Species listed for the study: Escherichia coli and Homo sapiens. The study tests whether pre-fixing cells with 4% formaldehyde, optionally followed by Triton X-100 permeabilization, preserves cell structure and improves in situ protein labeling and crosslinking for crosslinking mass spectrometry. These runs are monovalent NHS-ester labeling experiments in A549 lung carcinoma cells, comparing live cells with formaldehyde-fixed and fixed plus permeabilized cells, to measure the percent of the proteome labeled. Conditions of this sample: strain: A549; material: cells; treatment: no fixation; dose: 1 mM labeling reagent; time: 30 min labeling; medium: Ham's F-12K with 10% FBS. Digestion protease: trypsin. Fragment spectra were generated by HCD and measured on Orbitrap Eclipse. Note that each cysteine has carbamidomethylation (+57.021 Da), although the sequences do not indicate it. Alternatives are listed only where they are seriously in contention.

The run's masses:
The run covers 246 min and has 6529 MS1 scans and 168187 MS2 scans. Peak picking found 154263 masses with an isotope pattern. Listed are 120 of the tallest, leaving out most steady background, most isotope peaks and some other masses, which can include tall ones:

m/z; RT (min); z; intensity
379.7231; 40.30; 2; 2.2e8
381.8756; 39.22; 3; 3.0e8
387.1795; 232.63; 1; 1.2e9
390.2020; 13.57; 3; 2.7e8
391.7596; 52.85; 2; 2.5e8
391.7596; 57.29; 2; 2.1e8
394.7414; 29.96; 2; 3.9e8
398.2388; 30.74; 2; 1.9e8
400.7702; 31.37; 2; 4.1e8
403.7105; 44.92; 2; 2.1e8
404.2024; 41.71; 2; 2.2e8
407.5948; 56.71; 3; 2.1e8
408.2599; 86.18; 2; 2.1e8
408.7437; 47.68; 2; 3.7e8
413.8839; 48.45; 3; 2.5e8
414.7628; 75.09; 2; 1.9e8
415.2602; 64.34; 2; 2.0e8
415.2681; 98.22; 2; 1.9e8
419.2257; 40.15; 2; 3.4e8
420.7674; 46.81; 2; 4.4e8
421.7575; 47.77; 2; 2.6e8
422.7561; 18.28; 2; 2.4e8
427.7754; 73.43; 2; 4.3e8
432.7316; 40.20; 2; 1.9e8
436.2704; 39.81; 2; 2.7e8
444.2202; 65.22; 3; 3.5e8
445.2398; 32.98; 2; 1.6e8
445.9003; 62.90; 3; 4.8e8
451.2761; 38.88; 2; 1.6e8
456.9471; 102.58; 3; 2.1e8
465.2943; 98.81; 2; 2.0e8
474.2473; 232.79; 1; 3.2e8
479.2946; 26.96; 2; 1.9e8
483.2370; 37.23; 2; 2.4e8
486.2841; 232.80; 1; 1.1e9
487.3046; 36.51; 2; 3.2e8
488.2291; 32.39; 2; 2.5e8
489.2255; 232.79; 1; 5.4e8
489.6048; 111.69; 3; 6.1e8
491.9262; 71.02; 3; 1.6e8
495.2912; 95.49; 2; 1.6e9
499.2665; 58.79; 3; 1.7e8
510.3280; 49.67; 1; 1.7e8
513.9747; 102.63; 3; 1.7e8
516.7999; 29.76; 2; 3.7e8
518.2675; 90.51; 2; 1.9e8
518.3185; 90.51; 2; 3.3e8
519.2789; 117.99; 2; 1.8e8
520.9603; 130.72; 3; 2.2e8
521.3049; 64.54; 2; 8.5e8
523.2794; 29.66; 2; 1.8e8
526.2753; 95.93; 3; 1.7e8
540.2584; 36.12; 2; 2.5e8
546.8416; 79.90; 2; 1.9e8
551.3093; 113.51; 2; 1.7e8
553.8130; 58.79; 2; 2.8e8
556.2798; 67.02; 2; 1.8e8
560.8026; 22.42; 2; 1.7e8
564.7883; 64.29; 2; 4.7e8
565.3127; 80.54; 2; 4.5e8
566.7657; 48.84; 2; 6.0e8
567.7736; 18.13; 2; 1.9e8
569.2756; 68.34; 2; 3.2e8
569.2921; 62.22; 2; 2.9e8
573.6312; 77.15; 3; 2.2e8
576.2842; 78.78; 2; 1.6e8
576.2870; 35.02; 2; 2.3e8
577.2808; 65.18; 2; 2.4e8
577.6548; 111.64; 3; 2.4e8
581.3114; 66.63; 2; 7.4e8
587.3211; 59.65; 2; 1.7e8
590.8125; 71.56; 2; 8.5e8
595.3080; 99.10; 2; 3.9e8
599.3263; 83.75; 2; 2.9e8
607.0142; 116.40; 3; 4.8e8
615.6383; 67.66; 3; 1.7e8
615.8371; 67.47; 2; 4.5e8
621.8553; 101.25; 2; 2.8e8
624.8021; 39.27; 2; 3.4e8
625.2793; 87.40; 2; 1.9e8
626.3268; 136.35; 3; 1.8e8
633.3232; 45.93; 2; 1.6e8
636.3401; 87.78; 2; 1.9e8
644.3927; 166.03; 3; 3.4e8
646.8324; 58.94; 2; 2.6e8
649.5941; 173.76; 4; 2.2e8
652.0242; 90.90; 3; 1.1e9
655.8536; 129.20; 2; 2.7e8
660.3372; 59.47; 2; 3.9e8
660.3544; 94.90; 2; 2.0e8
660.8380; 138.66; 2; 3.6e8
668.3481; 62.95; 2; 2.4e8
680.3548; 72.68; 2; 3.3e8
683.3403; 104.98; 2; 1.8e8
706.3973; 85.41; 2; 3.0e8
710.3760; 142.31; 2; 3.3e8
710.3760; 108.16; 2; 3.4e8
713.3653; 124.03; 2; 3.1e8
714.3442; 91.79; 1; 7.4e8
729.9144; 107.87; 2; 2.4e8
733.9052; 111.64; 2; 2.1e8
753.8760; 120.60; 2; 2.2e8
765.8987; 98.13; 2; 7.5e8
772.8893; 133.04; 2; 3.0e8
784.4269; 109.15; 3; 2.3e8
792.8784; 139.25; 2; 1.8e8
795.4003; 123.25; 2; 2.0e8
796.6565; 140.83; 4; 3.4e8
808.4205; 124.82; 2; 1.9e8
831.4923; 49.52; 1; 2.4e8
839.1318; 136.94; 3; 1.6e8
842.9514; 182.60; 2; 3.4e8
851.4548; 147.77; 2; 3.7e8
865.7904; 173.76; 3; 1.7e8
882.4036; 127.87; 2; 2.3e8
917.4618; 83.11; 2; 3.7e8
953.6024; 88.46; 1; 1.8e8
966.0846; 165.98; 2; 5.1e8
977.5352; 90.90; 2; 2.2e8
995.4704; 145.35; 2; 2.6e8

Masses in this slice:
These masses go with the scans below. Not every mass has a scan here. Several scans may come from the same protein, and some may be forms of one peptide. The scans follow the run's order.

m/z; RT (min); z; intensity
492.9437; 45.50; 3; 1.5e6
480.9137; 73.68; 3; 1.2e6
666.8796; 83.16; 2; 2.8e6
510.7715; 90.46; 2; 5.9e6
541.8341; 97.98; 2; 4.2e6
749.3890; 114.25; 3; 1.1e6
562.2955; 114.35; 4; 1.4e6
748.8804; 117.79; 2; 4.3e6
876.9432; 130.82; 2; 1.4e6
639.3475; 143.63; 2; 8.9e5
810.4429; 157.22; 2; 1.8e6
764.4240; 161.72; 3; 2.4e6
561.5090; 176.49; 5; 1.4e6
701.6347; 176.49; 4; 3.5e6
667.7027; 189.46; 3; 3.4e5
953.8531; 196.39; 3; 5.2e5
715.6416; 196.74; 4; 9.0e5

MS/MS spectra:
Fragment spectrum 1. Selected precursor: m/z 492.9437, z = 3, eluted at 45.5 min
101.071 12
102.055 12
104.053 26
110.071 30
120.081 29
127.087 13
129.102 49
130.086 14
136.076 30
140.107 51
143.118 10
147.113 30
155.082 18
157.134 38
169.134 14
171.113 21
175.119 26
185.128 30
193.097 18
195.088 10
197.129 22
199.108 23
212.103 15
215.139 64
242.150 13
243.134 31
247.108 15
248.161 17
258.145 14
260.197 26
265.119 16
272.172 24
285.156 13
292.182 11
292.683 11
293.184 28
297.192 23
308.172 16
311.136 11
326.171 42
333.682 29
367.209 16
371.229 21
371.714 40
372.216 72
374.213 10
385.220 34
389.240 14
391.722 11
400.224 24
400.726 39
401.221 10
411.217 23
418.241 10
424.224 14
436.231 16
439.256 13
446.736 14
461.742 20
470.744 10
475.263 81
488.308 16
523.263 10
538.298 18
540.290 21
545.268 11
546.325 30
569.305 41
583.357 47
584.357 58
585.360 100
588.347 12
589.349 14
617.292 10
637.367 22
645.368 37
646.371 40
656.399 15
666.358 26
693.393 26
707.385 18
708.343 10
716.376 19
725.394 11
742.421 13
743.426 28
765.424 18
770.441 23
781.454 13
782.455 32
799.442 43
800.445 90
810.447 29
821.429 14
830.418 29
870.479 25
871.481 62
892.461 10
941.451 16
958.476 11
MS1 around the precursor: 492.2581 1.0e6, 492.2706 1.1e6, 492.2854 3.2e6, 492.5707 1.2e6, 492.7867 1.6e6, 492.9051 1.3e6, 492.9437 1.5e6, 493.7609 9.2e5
Fragment annotation: y(1) at 147.11, y(2) at 260.20, y(3) at 389.24, y(4) at 488.31, y(5) at 585.36, y(5)(2+) at 293.18, y(6) at 656.40, y(7) at 770.44, b(2) at 171.11, b(3) at 308.17, b(4) at 436.23, b(5) at 523.26, b(6) at 707.39, b(7) at 821.43, b(7)(2+) at 411.22, b(8) at 892.46, b(8)(2+) at 446.74, y(1)-H2O at 129.10, y(1)-NH3 at 130.09, y(3)-H2O at 371.23, y(3)-NH3 at 372.22, a(2) at 143.12, int(PVE) at 326.17, int(PVEL) at 439.26, imm. Q at 101.07, imm. E at 102.06, imm. H at 110.07
Potential peptides:
1. IGHQSK[Propionyl]NAPVELK (high, 90%)
From: 26S proteasome non-ATPase regulatory subunit 5 (PSMD5, Q16401)

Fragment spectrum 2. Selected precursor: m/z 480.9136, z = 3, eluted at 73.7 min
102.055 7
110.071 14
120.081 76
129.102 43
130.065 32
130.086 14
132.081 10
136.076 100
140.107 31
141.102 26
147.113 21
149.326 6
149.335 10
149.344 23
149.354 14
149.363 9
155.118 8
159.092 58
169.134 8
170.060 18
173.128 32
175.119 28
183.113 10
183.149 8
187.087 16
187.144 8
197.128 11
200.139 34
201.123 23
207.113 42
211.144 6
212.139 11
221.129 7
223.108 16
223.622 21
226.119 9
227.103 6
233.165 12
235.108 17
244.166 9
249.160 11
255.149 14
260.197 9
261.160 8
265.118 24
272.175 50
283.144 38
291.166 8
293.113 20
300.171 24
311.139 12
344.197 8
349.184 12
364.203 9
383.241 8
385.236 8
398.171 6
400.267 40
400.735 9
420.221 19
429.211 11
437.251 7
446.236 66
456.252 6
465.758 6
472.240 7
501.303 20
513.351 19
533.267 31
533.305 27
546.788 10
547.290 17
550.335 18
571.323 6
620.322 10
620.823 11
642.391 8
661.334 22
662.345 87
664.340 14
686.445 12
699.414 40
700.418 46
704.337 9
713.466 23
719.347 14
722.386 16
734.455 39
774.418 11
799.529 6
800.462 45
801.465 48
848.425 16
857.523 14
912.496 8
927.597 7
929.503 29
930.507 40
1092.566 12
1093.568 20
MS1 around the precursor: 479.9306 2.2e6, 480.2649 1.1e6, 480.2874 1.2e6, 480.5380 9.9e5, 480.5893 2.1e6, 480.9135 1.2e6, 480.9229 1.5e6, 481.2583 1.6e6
Fragment annotation: y(1) at 175.12, y(3) at 349.18, y(4) at 446.24, y(4)(2+) at 223.62, y(5) at 533.27, y(6) at 719.35, b(6) at 722.39, y(4)-NH3 at 429.21, a(2) at 223.11, int(PVF) at 344.20, imm. F at 120.08, imm. Y at 136.08, imm. W at 159.09
Potential peptides:
1. SYKPVFWSPSSR (high, 90%)
From: Isoleucine--tRNA ligase, mitochondrial (IARS2, Q9NSE4)
Probable co-eluting peptide: LSFYETGEIPRK, charge 3, m/z 480.59; its peaks: y(1) at 147.11, b(2) at 201.12, y(3) at 400.27, y(4) at 513.35, y(5) at 642.39, y(6) at 699.41, y(7) at 800.46, y(8) at 929.50, y(9) at 1092.57

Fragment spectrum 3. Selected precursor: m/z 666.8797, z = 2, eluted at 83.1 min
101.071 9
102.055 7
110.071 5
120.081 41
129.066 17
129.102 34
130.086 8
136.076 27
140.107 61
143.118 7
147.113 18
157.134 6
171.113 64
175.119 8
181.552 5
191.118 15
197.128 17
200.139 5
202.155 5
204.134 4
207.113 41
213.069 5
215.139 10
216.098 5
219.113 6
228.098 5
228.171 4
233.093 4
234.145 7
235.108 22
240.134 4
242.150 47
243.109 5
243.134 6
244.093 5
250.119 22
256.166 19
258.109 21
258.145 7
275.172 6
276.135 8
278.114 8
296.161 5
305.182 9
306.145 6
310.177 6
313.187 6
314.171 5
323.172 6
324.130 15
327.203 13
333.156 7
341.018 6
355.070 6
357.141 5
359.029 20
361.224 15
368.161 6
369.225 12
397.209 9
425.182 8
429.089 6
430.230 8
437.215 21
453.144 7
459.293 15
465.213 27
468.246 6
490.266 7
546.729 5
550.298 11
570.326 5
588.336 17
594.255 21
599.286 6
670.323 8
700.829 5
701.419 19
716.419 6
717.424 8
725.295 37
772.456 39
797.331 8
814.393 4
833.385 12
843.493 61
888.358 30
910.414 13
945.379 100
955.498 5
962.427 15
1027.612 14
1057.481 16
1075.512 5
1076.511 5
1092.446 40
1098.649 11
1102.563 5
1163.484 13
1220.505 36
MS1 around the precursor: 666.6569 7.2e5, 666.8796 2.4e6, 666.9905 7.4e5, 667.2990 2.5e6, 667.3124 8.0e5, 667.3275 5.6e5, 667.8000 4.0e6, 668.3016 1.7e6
Fragment annotation: y(1) at 147.11, y(2) at 275.17, y(3) at 459.29, y(4) at 588.34, y(5) at 701.42, y(6) at 772.46, y(7) at 843.49, y(8) at 1027.61, y(9) at 1098.65, b(2) at 235.11, b(3) at 306.15, b(4) at 490.27, y(1)-H2O at 129.10, y(1)-NH3 at 130.09, y(2)-NH3 at 258.15, y(4)-H2O at 570.33, a(2) at 207.11, int(AAI) at 256.17, int(AIE-H2O) at 296.16, int(AIE) at 314.17, int(AK[Propionyl]A) at 327.20, imm. Q at 101.07, imm. E at 102.06, imm. F at 120.08
Potential peptides:
1. SFAK[Propionyl]AAIEK[Propionyl]QK (high, 90%)
From: Isoleucine--tRNA ligase, mitochondrial (IARS2, Q9NSE4)

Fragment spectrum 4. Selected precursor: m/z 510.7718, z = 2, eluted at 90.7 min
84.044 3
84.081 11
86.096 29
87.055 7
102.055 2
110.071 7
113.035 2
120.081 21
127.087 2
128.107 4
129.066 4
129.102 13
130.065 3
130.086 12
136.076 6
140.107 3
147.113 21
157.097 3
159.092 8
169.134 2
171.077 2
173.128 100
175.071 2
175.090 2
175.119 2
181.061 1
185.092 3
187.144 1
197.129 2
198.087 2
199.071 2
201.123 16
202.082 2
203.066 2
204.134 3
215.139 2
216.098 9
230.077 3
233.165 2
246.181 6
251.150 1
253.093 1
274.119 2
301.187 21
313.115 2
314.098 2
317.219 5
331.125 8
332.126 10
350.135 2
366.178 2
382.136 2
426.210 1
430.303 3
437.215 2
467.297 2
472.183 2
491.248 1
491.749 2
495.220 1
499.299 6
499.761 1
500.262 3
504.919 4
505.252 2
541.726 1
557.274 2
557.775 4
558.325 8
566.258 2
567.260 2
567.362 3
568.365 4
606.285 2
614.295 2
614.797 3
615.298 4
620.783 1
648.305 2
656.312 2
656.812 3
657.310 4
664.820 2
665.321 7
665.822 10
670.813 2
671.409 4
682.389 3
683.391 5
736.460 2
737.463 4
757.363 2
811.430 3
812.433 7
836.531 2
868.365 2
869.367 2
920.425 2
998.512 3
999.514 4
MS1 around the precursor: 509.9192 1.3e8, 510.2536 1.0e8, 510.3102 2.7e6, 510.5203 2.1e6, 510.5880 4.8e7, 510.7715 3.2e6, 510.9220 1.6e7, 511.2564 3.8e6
Fragment annotation: y(1) at 147.11, y(2) at 204.13, y(3) at 301.19, y(6) at 558.33, y(7) at 671.41, b(2) at 203.07, b(3) at 350.14, y(1)-H2O at 129.10, y(1)-NH3 at 130.09, b(3)-H2O at 332.13, a(2) at 175.07, imm. K-NH3 at 84.08, imm. L/I at 86.10, imm. F at 120.08
Potential peptides:
1. DSFLGSIPGK (very high, 99%)
From: Isoleucine--tRNA ligase, mitochondrial (IARS2, Q9NSE4)
Probable co-eluting peptide: SLTNDWEDHLAVK, charge 3, m/z 509.92; its peaks: b(2) at 201.12, y(2) at 246.18, y(3) at 317.22, y(4) at 430.30, y(5) at 567.36, y(6) at 682.39, y(7) at 811.43

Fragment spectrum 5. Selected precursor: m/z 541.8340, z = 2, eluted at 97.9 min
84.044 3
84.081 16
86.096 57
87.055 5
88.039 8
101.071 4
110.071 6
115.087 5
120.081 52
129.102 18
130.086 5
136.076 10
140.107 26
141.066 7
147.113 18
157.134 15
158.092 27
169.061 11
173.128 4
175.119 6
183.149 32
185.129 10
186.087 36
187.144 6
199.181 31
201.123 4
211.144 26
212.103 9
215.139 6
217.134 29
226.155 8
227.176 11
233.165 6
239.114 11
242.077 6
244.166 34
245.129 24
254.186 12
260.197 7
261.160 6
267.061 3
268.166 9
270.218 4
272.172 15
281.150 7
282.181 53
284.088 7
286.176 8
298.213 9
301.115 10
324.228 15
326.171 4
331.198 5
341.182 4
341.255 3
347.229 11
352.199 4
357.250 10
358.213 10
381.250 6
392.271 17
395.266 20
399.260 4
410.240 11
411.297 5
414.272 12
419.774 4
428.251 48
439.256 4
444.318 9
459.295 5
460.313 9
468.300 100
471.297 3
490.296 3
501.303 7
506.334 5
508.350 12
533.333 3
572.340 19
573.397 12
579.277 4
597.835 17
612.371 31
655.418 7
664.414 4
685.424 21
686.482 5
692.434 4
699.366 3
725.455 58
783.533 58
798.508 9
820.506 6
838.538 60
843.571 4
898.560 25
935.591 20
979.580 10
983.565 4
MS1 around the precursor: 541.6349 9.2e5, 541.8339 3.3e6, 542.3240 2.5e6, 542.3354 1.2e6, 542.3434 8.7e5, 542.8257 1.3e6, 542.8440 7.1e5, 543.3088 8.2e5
Fragment annotation: y(1) at 147.11, y(2) at 244.17, y(3) at 331.20, y(4) at 428.25, y(5) at 612.37, y(6) at 725.46, y(7) at 838.54, y(7)(2+) at 419.77, y(8) at 935.59, y(8)(2+) at 468.30, b(2) at 245.13, b(3) at 358.21, b(4) at 471.30, b(5) at 655.42, y(1)-H2O at 129.10, y(1)-NH3 at 130.09, y(2)-H2O at 226.16, y(4)-H2O at 410.24, y(8)-H2O(2+) at 459.30, a(2) at 217.13, int(PLL) at 324.23, int(LK[Propionyl]P) at 395.27, int(LLK[Propionyl]) at 411.30, int(PLLK[Propionyl]) at 508.35, int(PLLK[Propionyl]PS) at 692.43, imm. K-NH3 at 84.08, imm. L/I at 86.10, imm. F at 120.08
Potential peptides:
1. FPLLK[Propionyl]PSPK (high, 90%)
From: Isoleucine--tRNA ligase, mitochondrial (IARS2, Q9NSE4)

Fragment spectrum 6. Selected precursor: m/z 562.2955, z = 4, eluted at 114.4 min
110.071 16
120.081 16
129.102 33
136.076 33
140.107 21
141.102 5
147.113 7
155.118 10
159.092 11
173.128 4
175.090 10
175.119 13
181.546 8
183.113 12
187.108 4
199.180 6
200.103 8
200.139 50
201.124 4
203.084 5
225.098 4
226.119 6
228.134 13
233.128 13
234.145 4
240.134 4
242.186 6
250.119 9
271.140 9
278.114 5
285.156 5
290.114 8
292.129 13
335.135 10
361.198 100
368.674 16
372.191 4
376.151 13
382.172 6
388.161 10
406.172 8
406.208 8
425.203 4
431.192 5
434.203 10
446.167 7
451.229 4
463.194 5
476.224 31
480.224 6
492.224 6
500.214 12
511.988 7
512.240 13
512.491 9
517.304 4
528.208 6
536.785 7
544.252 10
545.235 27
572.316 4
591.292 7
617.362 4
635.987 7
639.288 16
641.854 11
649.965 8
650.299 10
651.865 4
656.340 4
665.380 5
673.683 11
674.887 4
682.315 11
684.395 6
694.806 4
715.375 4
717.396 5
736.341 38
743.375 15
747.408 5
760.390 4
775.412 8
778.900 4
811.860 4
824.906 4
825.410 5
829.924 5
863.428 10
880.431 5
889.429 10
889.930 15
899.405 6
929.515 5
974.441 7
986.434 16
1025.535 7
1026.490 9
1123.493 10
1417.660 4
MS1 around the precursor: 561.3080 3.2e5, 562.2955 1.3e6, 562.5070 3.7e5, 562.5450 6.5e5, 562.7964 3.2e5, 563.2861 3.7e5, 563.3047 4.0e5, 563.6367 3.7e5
Fragment annotation: y(1) at 175.12, y(2) at 361.20, y(3) at 476.22, y(4) at 639.29, y(5) at 736.34, y(5)(2+) at 368.67, y(6) at 899.41, y(7) at 986.43, y(8) at 1123.49, y(11)(2+) at 760.39, y(12)(2+) at 824.91, y(13)(2+) at 889.43, y(14)(3+) at 635.99, y(15)(3+) at 673.68, b(2) at 228.13, y(13)-H2O(2+) at 880.43, b(11)-H2O(2+) at 665.38, b(12)-NH3(2+) at 747.41, a(2) at 200.14, int(HS) at 225.10, int(LK) at 242.19, int(PYD) at 376.15, int(HSY) at 388.16, imm. H at 110.07, imm. Y at 136.08, imm. W at 159.09, y(12)(2+) isotope at 825.41, y(13)(2+) isotope at 889.93
Potential peptides:
1. NLLKEEK[Propionyl]LVHSYPYDWR (high, 85%)
From: Isoleucine--tRNA ligase, mitochondrial (IARS2, Q9NSE4)

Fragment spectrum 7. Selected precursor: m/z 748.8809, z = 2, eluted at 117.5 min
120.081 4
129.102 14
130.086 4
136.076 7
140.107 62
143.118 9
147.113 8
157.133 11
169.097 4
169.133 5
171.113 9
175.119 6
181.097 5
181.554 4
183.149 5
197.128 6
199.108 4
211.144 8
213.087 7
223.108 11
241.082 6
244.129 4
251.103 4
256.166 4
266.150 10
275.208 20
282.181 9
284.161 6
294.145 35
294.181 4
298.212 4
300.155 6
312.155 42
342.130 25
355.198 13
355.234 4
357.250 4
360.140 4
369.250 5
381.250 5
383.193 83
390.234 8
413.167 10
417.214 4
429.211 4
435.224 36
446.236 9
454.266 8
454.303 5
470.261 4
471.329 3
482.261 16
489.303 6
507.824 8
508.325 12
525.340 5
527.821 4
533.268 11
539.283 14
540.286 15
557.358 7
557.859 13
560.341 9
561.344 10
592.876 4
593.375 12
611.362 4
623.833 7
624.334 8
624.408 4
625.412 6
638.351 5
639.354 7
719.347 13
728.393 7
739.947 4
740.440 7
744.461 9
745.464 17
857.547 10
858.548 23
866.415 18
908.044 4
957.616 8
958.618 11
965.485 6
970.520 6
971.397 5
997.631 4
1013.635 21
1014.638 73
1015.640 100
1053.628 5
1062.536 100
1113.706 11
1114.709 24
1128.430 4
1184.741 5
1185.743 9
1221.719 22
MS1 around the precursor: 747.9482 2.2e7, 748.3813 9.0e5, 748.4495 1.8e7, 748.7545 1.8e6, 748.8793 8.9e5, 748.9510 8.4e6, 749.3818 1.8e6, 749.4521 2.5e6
Against scan 2, the neutral mass is about 56.03 Da heavier. The peaks in common include scan 2's y(1), y(4), y(5) and y(6).
Fragment annotation: y(1) at 175.12, y(4) at 446.24, y(5) at 533.27, y(6) at 719.35, y(7) at 866.42, y(8) at 965.49, y(9) at 1062.54, y(10)(2+) at 623.83, b(2) at 251.10, b(3) at 435.22, y(4)-NH3 at 429.21, b(3)-H2O at 417.21, a(2) at 223.11, imm. F at 120.08, imm. Y at 136.08, y(10)(2+) isotope at 624.33
Potential peptides:
1. SYK[Propionyl]PVFWSPSSR (high, 90%)
From: Isoleucine--tRNA ligase, mitochondrial (IARS2, Q9NSE4)

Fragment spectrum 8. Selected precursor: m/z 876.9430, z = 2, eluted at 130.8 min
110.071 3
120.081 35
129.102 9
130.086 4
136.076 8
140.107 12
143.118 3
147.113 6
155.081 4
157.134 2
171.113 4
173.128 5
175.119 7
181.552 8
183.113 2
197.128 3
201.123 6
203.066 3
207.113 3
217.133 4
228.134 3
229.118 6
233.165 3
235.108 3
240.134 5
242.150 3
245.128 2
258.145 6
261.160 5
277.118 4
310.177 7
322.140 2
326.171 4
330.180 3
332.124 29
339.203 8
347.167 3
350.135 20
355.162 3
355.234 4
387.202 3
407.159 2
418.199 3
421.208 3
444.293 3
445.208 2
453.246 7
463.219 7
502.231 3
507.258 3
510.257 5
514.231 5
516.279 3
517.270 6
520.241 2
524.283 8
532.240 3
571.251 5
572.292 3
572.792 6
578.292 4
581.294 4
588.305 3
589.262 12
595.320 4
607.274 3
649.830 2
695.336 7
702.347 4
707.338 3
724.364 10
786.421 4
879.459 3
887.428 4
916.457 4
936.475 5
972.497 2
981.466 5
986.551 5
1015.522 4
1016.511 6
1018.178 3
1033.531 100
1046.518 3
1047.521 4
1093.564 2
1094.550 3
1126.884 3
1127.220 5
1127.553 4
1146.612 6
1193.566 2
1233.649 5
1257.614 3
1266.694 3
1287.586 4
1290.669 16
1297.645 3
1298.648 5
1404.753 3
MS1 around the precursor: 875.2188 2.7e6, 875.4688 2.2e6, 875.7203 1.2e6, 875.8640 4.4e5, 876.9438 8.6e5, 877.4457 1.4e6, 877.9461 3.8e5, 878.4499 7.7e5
Relative to scan 4, the neutral mass is about 732.34 Da heavier. Shared peaks include that scan's b(2), b(3) and y(1). Moved by the same mass: that scan's y(2) to 936.48 (y(8) here), y(3) to 1033.53 (y(9) here), y(6) to 1290.67 (y(12) here).
Fragment annotation: y(1) at 147.11, y(2) at 310.18, y(4) at 510.26, y(5) at 581.29, y(6) at 695.34, y(7) at 879.46, y(8) at 936.48, y(9) at 1033.53, y(9)(2+) at 517.27, y(10) at 1146.61, y(11) at 1233.65, y(12) at 1290.67, b(2) at 203.07, b(3) at 350.14, b(4) at 463.22, b(5) at 520.24, b(6) at 607.27, y(1)-H2O at 129.10, y(1)-NH3 at 130.09, y(3)-H2O at 421.21, y(9)-H2O at 1015.52, y(9)-NH3 at 1016.51, b(3)-H2O at 332.12, b(4)-H2O at 445.21, b(5)-H2O at 502.23, b(6)-H2O at 589.26, b(7)-H2O at 702.35, b(11)-NH3(2+) at 578.29, b(13)-NH3 at 1297.65, a(3) at 322.14, int(LG-CO) at 143.12, int(PG) at 155.08, int(LG) at 171.11, int(SI-CO) at 173.13, int(SI-H2O) at 183.11, int(SI) at 201.12, int(SF-CO) at 207.11, int(FL-CO) at 233.17, int(SF) at 235.11, int(LGS-H2O) at 240.13, int(GK[Propionyl]) at 242.15, int(LGS) at 258.15, int(FL) at 261.16, int(PGK[Propionyl]) at 339.20, int(PGK[Propionyl]N) at 453.25, int(PGK[Propionyl]NA) at 524.28, int(PGK[Propionyl]NAA) at 595.32, imm. F at 120.08, imm. Y at 136.08, b(13)-NH3 isotope at 1298.65
Potential peptides:
1. DSFLGSIPGK[Propionyl]NAAEYK (high, 90%)
From: Isoleucine--tRNA ligase, mitochondrial (IARS2, Q9NSE4)

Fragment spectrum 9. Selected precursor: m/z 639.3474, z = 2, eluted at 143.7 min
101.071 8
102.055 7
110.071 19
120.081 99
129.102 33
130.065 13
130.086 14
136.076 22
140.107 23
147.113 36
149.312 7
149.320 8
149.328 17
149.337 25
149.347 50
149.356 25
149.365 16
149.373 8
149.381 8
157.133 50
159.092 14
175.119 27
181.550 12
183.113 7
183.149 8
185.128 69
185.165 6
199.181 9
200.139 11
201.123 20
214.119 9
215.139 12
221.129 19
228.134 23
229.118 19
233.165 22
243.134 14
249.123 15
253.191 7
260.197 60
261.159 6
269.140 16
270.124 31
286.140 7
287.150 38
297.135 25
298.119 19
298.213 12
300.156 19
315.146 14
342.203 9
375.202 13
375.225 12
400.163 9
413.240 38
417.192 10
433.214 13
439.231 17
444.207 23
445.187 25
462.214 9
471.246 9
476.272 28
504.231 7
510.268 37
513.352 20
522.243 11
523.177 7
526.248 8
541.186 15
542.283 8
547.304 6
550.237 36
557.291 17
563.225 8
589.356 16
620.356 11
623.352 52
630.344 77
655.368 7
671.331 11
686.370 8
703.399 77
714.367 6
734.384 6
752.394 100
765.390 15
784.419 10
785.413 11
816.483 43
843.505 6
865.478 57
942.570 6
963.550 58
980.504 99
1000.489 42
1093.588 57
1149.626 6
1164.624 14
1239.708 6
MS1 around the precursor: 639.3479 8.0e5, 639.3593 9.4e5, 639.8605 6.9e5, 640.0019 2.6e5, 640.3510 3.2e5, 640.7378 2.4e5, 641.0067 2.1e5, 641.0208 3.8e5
Fragment annotation: y(1) at 147.11, y(2) at 260.20, y(3) at 375.23, y(4) at 476.27, y(5) at 589.36, y(6) at 703.40, y(7) at 816.48, y(8) at 963.55, y(9) at 1149.63, b(2) at 315.15, b(3) at 462.21, y(1)-H2O at 129.10, y(1)-NH3 at 130.09, y(6)-NH3 at 686.37, b(2)-H2O at 297.14, b(2)-NH3 at 298.12, b(3)-H2O at 444.21, b(3)-NH3 at 445.19, b(4)-H2O at 557.29, b(5)-H2O at 671.33, b(6)-H2O at 784.42, b(8)-H2O at 1000.49, a(1) at 101.07, a(2) at 287.15, prec-H2O(2+) at 630.34, int(FIN) at 375.20, imm. F at 120.08, imm. W at 159.09
Potential peptides:
1. QWFINITDIK (very high, 99%)
From: Isoleucine--tRNA ligase, mitochondrial (IARS2, Q9NSE4)
Probable co-eluting peptide: LALDIEIATYR, charge 2, m/z 639.36; its peaks: y(1) at 175.12, b(2) at 185.13, b(3) at 298.21, b(4) at 413.24, y(3) at 439.23, y(4) at 510.27, y(5) at 623.35, b(6) at 655.37, y(6) at 752.39, y(7) at 865.48, y(8) at 980.50, y(9) at 1093.59, y(10) at 1164.62

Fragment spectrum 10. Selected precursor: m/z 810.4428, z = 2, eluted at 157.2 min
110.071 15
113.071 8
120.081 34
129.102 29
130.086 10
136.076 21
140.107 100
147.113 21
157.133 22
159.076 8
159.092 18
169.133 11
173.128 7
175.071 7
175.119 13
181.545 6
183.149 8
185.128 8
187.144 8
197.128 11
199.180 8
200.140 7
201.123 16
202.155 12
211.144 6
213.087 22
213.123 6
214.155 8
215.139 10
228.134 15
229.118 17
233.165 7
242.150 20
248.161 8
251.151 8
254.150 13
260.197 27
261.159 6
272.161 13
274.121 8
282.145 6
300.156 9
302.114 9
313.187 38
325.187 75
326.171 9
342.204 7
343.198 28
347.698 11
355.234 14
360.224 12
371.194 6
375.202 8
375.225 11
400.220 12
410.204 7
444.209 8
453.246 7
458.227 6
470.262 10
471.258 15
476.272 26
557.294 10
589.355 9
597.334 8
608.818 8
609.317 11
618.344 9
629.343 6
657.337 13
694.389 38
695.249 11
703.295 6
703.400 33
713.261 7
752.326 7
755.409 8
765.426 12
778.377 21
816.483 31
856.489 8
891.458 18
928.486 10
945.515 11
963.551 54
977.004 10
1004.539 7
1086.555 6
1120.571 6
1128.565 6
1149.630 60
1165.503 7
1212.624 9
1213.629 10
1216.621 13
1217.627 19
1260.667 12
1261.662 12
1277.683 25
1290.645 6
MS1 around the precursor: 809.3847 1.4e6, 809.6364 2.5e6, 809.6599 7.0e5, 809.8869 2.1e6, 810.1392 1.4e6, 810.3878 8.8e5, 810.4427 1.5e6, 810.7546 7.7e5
Compared with scan 9, this peptide measures about 342.19 Da heavier. Recurring here: scan 9's y(2), y(3), y(4), y(5), y(6), y(7), y(8) and y(9). Moved by the same mass: scan 9's b(2) to 657.34 (b(5) here).
Fragment annotation: y(1) at 147.11, y(2) at 260.20, y(3) at 375.23, y(4) at 476.27, y(5) at 589.36, y(6) at 703.40, y(7) at 816.48, y(8) at 963.55, y(9) at 1149.63, y(10) at 1277.68, b(2) at 159.08, b(3) at 343.20, b(4) at 471.26, b(5) at 657.34, y(1)-H2O at 129.10, y(1)-NH3 at 130.09, y(10)-NH3 at 1260.67, b(3)-H2O at 325.19, b(3)-NH3 at 326.17, b(4)-H2O at 453.25, a(5) at 629.34, int(FIN) at 375.20, int(SK[Propionyl]Q) at 400.22, int(NITD) at 444.21, imm. F at 120.08, imm. W at 159.09, y(10)-NH3 isotope at 1261.66
Potential peptides:
1. ASK[Propionyl]QWFINITDIK (high, 90%)
From: Isoleucine--tRNA ligase, mitochondrial (IARS2, Q9NSE4)

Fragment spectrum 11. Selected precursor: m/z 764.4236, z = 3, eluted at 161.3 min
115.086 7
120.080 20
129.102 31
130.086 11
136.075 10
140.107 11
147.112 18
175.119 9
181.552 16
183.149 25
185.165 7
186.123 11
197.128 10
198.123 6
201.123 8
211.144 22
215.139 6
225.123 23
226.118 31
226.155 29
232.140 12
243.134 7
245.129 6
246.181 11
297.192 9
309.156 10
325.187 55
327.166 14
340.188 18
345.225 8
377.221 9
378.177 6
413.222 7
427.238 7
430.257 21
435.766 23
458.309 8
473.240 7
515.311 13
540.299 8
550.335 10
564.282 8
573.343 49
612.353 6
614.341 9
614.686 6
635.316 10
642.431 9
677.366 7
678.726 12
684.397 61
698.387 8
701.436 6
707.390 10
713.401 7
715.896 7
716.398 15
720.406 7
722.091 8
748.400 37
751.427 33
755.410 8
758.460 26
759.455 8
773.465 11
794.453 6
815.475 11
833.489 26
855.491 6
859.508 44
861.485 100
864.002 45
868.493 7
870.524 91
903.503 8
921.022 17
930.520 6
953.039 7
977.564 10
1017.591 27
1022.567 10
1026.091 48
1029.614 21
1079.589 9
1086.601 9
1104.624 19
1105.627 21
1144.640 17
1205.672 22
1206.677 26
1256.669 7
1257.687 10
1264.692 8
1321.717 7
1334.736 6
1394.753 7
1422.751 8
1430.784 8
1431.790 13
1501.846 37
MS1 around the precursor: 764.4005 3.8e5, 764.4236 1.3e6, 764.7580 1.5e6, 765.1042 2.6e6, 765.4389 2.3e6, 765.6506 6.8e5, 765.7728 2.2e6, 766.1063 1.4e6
Fragment annotation: y(1) at 175.12, y(2) at 232.14, y(3) at 345.23, y(4) at 458.31, y(5) at 642.43, y(6) at 773.47, y(7) at 870.52, y(7)(2+) at 435.77, y(8) at 1017.59, y(9) at 1104.62, y(10) at 1205.67, y(12) at 1430.78, y(12)(2+) at 715.90, b(5) at 635.32, b(6) at 748.40, b(7) at 861.49, b(9) at 1086.60, b(5)-H2O(2+) at 309.16, b(11)-H2O at 1256.67, a(6) at 720.41, a(7) at 833.49, int(PQT) at 327.17, int(PMK[Propionyl]) at 413.22, imm. F at 120.08, imm. Y at 136.08, y(9) isotope at 1105.63, y(10) isotope at 1206.68, y(12) isotope at 1431.79
Potential peptides:
1. YRDTVLLPQTSFPMK[Propionyl]LLGR (high, 90%)
From: Isoleucine--tRNA ligase, mitochondrial (IARS2, Q9NSE4)

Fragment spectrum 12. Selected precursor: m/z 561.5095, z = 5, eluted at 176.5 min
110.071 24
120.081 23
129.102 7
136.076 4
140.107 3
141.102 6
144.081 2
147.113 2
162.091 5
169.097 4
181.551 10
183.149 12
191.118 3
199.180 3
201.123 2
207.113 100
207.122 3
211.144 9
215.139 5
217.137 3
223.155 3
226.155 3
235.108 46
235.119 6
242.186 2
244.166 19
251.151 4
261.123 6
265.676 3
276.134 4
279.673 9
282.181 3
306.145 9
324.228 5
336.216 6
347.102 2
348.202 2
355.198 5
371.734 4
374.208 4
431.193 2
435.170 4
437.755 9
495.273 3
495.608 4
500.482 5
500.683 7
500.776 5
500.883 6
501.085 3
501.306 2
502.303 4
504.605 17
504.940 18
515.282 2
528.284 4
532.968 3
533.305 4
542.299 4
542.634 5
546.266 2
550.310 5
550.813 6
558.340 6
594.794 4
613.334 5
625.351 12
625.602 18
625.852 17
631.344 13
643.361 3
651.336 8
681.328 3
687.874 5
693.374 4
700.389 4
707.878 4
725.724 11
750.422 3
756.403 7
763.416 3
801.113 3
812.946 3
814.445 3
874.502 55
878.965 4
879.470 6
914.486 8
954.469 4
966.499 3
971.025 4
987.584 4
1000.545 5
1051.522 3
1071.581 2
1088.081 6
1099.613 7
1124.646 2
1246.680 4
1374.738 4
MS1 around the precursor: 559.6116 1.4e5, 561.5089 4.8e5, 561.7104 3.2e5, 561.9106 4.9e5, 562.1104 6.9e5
Fragment annotation: y(1) at 147.11, y(2) at 244.17, y(4) at 501.31, y(7) at 874.50, y(7)(2+) at 437.76, y(8) at 987.58, y(9) at 1124.65, y(11)(2+) at 700.39, y(13)(2+) at 814.45, y(14)(2+) at 878.97, y(15)(2+) at 914.49, y(16)(2+) at 971.03, y(17)(3+) at 693.37, y(18)(2+) at 1088.08, y(18)(3+) at 725.72, y(19)(3+) at 763.42, y(20)(3+) at 801.11, y(21)(5+) at 500.48, b(2) at 235.11, b(3) at 306.15, y(1)-H2O at 129.10, y(2)-H2O at 226.16, y(3)-H2O at 355.20, a(2) at 207.11, int(AP-CO) at 141.10, int(AP) at 169.10, int(PI-CO) at 183.15, int(PH-CO) at 207.12, int(PI) at 211.14, int(HL-CO) at 223.16, int(PH) at 235.12, int(IK) at 242.19, int(HL) at 251.15, int(PY) at 261.12, int(FQ) at 276.13, int(API) at 282.18, int(PIL) at 324.23, int(LPH) at 348.20, int(IPY) at 374.21, int(PYIK) at 502.30, int(PILPH) at 558.34, int(PYIKE) at 631.34, imm. H at 110.07, imm. F at 120.08, imm. Y at 136.08, y(21)(5+) isotope at 500.68, y(21)(5+) 2nd isotope at 500.88, y(21)(5+) 3rd isotope at 501.09, y(14)(2+) isotope at 879.47
Potential peptides:
1. SFAPILPHLAEEVFQHIPYIKEPK (very high, 99%)
From: Isoleucine--tRNA ligase, mitochondrial (IARS2, Q9NSE4)

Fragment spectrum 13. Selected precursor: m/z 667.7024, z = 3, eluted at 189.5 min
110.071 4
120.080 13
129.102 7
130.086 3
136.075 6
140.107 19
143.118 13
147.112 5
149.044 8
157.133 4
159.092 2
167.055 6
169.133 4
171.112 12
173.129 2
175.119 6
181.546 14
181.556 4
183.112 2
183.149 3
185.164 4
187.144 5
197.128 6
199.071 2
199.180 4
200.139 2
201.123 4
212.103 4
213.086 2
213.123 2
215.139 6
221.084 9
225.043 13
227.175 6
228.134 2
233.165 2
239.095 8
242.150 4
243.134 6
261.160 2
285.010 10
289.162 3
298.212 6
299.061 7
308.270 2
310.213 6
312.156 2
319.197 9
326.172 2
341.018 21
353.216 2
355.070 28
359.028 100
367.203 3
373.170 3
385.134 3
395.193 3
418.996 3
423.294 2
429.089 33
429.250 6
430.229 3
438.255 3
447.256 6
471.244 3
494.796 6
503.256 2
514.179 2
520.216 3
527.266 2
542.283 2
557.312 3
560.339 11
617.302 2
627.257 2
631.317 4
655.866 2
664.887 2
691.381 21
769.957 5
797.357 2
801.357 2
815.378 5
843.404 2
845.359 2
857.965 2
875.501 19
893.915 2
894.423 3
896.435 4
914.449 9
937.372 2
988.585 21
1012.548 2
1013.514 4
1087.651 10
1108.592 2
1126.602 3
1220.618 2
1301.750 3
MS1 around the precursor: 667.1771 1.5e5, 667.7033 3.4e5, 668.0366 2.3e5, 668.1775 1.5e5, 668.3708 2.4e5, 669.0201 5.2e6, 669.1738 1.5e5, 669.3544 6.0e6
Fragment annotation: y(1) at 147.11, y(3) at 319.20, y(4) at 447.26, y(5) at 560.34, y(6) at 691.38, y(7) at 875.50, y(7)(2+) at 438.26, y(8) at 988.59, y(8)(2+) at 494.80, y(9) at 1087.65, y(11) at 1301.75, b(2) at 171.11, b(5) at 542.28, b(8) at 815.38, b(9) at 914.45, b(10) at 1013.51, b(11) at 1126.60, b(12)(2+) at 655.87, y(1)-H2O at 129.10, y(1)-NH3 at 130.09, y(2)-H2O at 200.14, y(2)-NH3 at 201.12, y(4)-NH3 at 430.23, b(9)-H2O at 896.44, b(11)-H2O at 1108.59, a(2) at 143.12, int(GTDV) at 373.17, int(IK[Propionyl]M) at 429.25, int(VLEE) at 471.24, int(K[Propionyl]MLQ) at 557.31
Potential peptides:
1. AVLEEGTDVVIK[Propionyl]MLQTAK (high, 90%)
From: Isoleucine--tRNA ligase, mitochondrial (IARS2, Q9NSE4)

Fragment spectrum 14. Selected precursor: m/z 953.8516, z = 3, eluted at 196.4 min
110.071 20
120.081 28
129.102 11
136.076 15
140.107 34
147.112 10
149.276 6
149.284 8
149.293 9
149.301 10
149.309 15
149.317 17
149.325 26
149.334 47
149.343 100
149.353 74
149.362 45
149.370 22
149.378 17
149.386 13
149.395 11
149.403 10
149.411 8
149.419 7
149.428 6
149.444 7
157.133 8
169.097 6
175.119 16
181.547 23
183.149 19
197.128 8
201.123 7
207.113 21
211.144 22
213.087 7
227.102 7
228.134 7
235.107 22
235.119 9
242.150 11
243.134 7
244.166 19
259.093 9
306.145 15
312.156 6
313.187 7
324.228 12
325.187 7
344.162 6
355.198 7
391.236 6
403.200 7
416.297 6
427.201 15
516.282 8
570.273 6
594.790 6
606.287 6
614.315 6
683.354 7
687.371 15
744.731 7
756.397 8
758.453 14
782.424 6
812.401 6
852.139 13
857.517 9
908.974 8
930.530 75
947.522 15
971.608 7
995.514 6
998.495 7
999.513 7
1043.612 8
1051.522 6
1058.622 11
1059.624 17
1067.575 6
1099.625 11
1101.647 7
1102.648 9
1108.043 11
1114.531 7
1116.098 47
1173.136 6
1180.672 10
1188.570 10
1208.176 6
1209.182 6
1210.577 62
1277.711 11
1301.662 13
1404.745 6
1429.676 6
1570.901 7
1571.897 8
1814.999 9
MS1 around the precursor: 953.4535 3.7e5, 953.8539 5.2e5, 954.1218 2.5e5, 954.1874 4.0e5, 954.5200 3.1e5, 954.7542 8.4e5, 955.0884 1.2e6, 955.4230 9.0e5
Against scan 12, this peptide measures about 56.02 Da heavier. The peaks in common include that scan's b(2), b(3), y(1) and y(2). Shifted by that mass, divided by the ion's charge: scan 12's y(7) to 930.53, y(8) to 1043.61, y(9) to 1180.67, y(18)(2+) to 1116.10.
Fragment annotation: y(1) at 147.11, y(2) at 244.17, y(7) at 930.53, y(8) at 1043.61, y(9) at 1180.67, y(17)(2+) at 1067.58, y(18)(2+) at 1116.10, y(21)(2+) at 1277.71, y(21)(3+) at 852.14, b(2) at 235.11, b(3) at 306.15, b(4) at 403.20, b(5) at 516.28, b(13) at 1404.75, b(16)(2+) at 908.97, y(1)-H2O at 129.10, y(3)-H2O at 355.20, a(2) at 207.11, int(PIL) at 324.23, int(PYIK[Propionyl]E) at 687.37, imm. H at 110.07, imm. F at 120.08, imm. Y at 136.08
Potential peptides:
1. SFAPILPHLAEEVFQHIPYIK[Propionyl]EPK (moderate, 80%)
From: Isoleucine--tRNA ligase, mitochondrial (IARS2, Q9NSE4), if the peptide is right

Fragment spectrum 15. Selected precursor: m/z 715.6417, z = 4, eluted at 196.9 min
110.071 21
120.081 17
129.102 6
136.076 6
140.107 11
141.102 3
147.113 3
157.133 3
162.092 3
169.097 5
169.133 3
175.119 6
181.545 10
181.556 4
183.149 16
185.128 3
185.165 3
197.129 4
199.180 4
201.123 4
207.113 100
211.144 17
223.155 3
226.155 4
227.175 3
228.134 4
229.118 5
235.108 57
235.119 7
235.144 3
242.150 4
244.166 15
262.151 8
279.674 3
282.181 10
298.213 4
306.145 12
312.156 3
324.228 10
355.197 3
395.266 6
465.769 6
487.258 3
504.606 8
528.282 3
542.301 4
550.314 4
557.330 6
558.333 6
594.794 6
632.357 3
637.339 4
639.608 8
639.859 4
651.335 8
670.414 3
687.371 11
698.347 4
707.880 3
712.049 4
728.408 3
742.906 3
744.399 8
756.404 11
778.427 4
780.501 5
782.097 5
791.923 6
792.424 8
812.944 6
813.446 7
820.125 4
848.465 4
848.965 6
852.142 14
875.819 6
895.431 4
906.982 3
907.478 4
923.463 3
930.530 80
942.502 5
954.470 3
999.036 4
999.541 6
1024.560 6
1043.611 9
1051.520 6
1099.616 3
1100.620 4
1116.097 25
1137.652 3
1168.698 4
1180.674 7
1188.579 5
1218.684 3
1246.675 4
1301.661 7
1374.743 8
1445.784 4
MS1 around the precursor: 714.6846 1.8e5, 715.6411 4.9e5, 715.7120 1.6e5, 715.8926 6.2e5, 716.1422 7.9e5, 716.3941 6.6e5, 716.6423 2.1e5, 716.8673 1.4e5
Against scan 12, this peptide measures about 56.03 Da heavier. The peaks in common include that scan's b(2), b(3), y(1) and y(2). Moved by the same mass, divided by the ion's charge: that scan's y(4) to 557.33, y(7) to 930.53, y(7)(2+) to 465.77, y(8) to 1043.61, y(9) to 1180.67.
Fragment annotation: y(1) at 147.11, y(2) at 244.17, y(4) at 557.33, y(5) at 670.41, y(7) at 930.53, y(7)(2+) at 465.77, y(8) at 1043.61, y(9) at 1180.67, y(11)(2+) at 728.41, y(14)(2+) at 906.98, y(15)(2+) at 942.50, y(16)(2+) at 999.04, y(17)(3+) at 712.05, y(18)(2+) at 1116.10, y(18)(3+) at 744.40, y(19)(3+) at 782.10, y(21)(3+) at 852.14, y(22)(3+) at 875.82, b(2) at 235.11, b(3) at 306.15, y(1)-H2O at 129.10, y(2)-H2O at 226.16, y(3)-H2O at 355.20, a(2) at 207.11, int(AP-CO) at 141.10, int(LA-CO) at 157.13, int(AP) at 169.10, int(PI-CO) at 183.15, int(LA) at 185.13, int(IL-CO) at 199.18, int(EV-CO) at 201.12, int(PI) at 211.14, int(IL) at 227.18, int(EV) at 229.12, int(PH) at 235.12, int(API) at 282.18, int(IK[Propionyl]) at 298.21, int(PIL) at 324.23, int(APIL) at 395.27, int(PYIK[Propionyl]) at 558.33, int(PYIK[Propionyl]E) at 687.37, imm. H at 110.07, imm. F at 120.08, imm. Y at 136.08, y(14)(2+) isotope at 907.48, y(16)(2+) isotope at 999.54
Potential peptides:
1. SFAPILPHLAEEVFQHIPYIK[Propionyl]EPK (high, 90%)
From: Isoleucine--tRNA ligase, mitochondrial (IARS2, Q9NSE4)

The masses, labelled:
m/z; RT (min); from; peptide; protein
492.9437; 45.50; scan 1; IGHQSK[Propionyl]NAPVELK; PSMD5
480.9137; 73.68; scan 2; SYKPVFWSPSSR; IARS2
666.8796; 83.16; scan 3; SFAK[Propionyl]AAIEK[Propionyl]QK; IARS2
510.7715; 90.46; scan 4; DSFLGSIPGK; IARS2
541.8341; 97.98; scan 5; FPLLK[Propionyl]PSPK; IARS2
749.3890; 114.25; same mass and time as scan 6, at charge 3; NLLKEEK[Propionyl]LVHSYPYDWR; IARS2
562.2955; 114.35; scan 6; NLLKEEK[Propionyl]LVHSYPYDWR; IARS2
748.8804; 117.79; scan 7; SYK[Propionyl]PVFWSPSSR; IARS2
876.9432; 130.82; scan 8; DSFLGSIPGK[Propionyl]NAAEYK; IARS2
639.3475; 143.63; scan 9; QWFINITDIK; IARS2
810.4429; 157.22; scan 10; ASK[Propionyl]QWFINITDIK; IARS2
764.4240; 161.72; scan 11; YRDTVLLPQTSFPMK[Propionyl]LLGR; IARS2
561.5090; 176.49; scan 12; SFAPILPHLAEEVFQHIPYIKEPK; IARS2
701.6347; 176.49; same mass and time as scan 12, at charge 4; SFAPILPHLAEEVFQHIPYIKEPK; IARS2
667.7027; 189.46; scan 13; AVLEEGTDVVIK[Propionyl]MLQTAK; IARS2
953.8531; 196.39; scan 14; SFAPILPHLAEEVFQHIPYIK[Propionyl]EPK (uncertain); IARS2, if the peptide is right
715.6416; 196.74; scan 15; SFAPILPHLAEEVFQHIPYIK[Propionyl]EPK; IARS2

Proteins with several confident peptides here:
- Scans 2, 3, 4, 5, 6, 7, 8, 9, 10, 11, 12, 13 and 15: 11 peptides of Isoleucine--tRNA ligase, mitochondrial (IARS2, Q9NSE4). These scans cover residues 60-78, 186-196, 239-250, 273-281, 434-468, 477-489, 833-856 and 887-902 of its 1012 residues. Scan 14 may belong here too.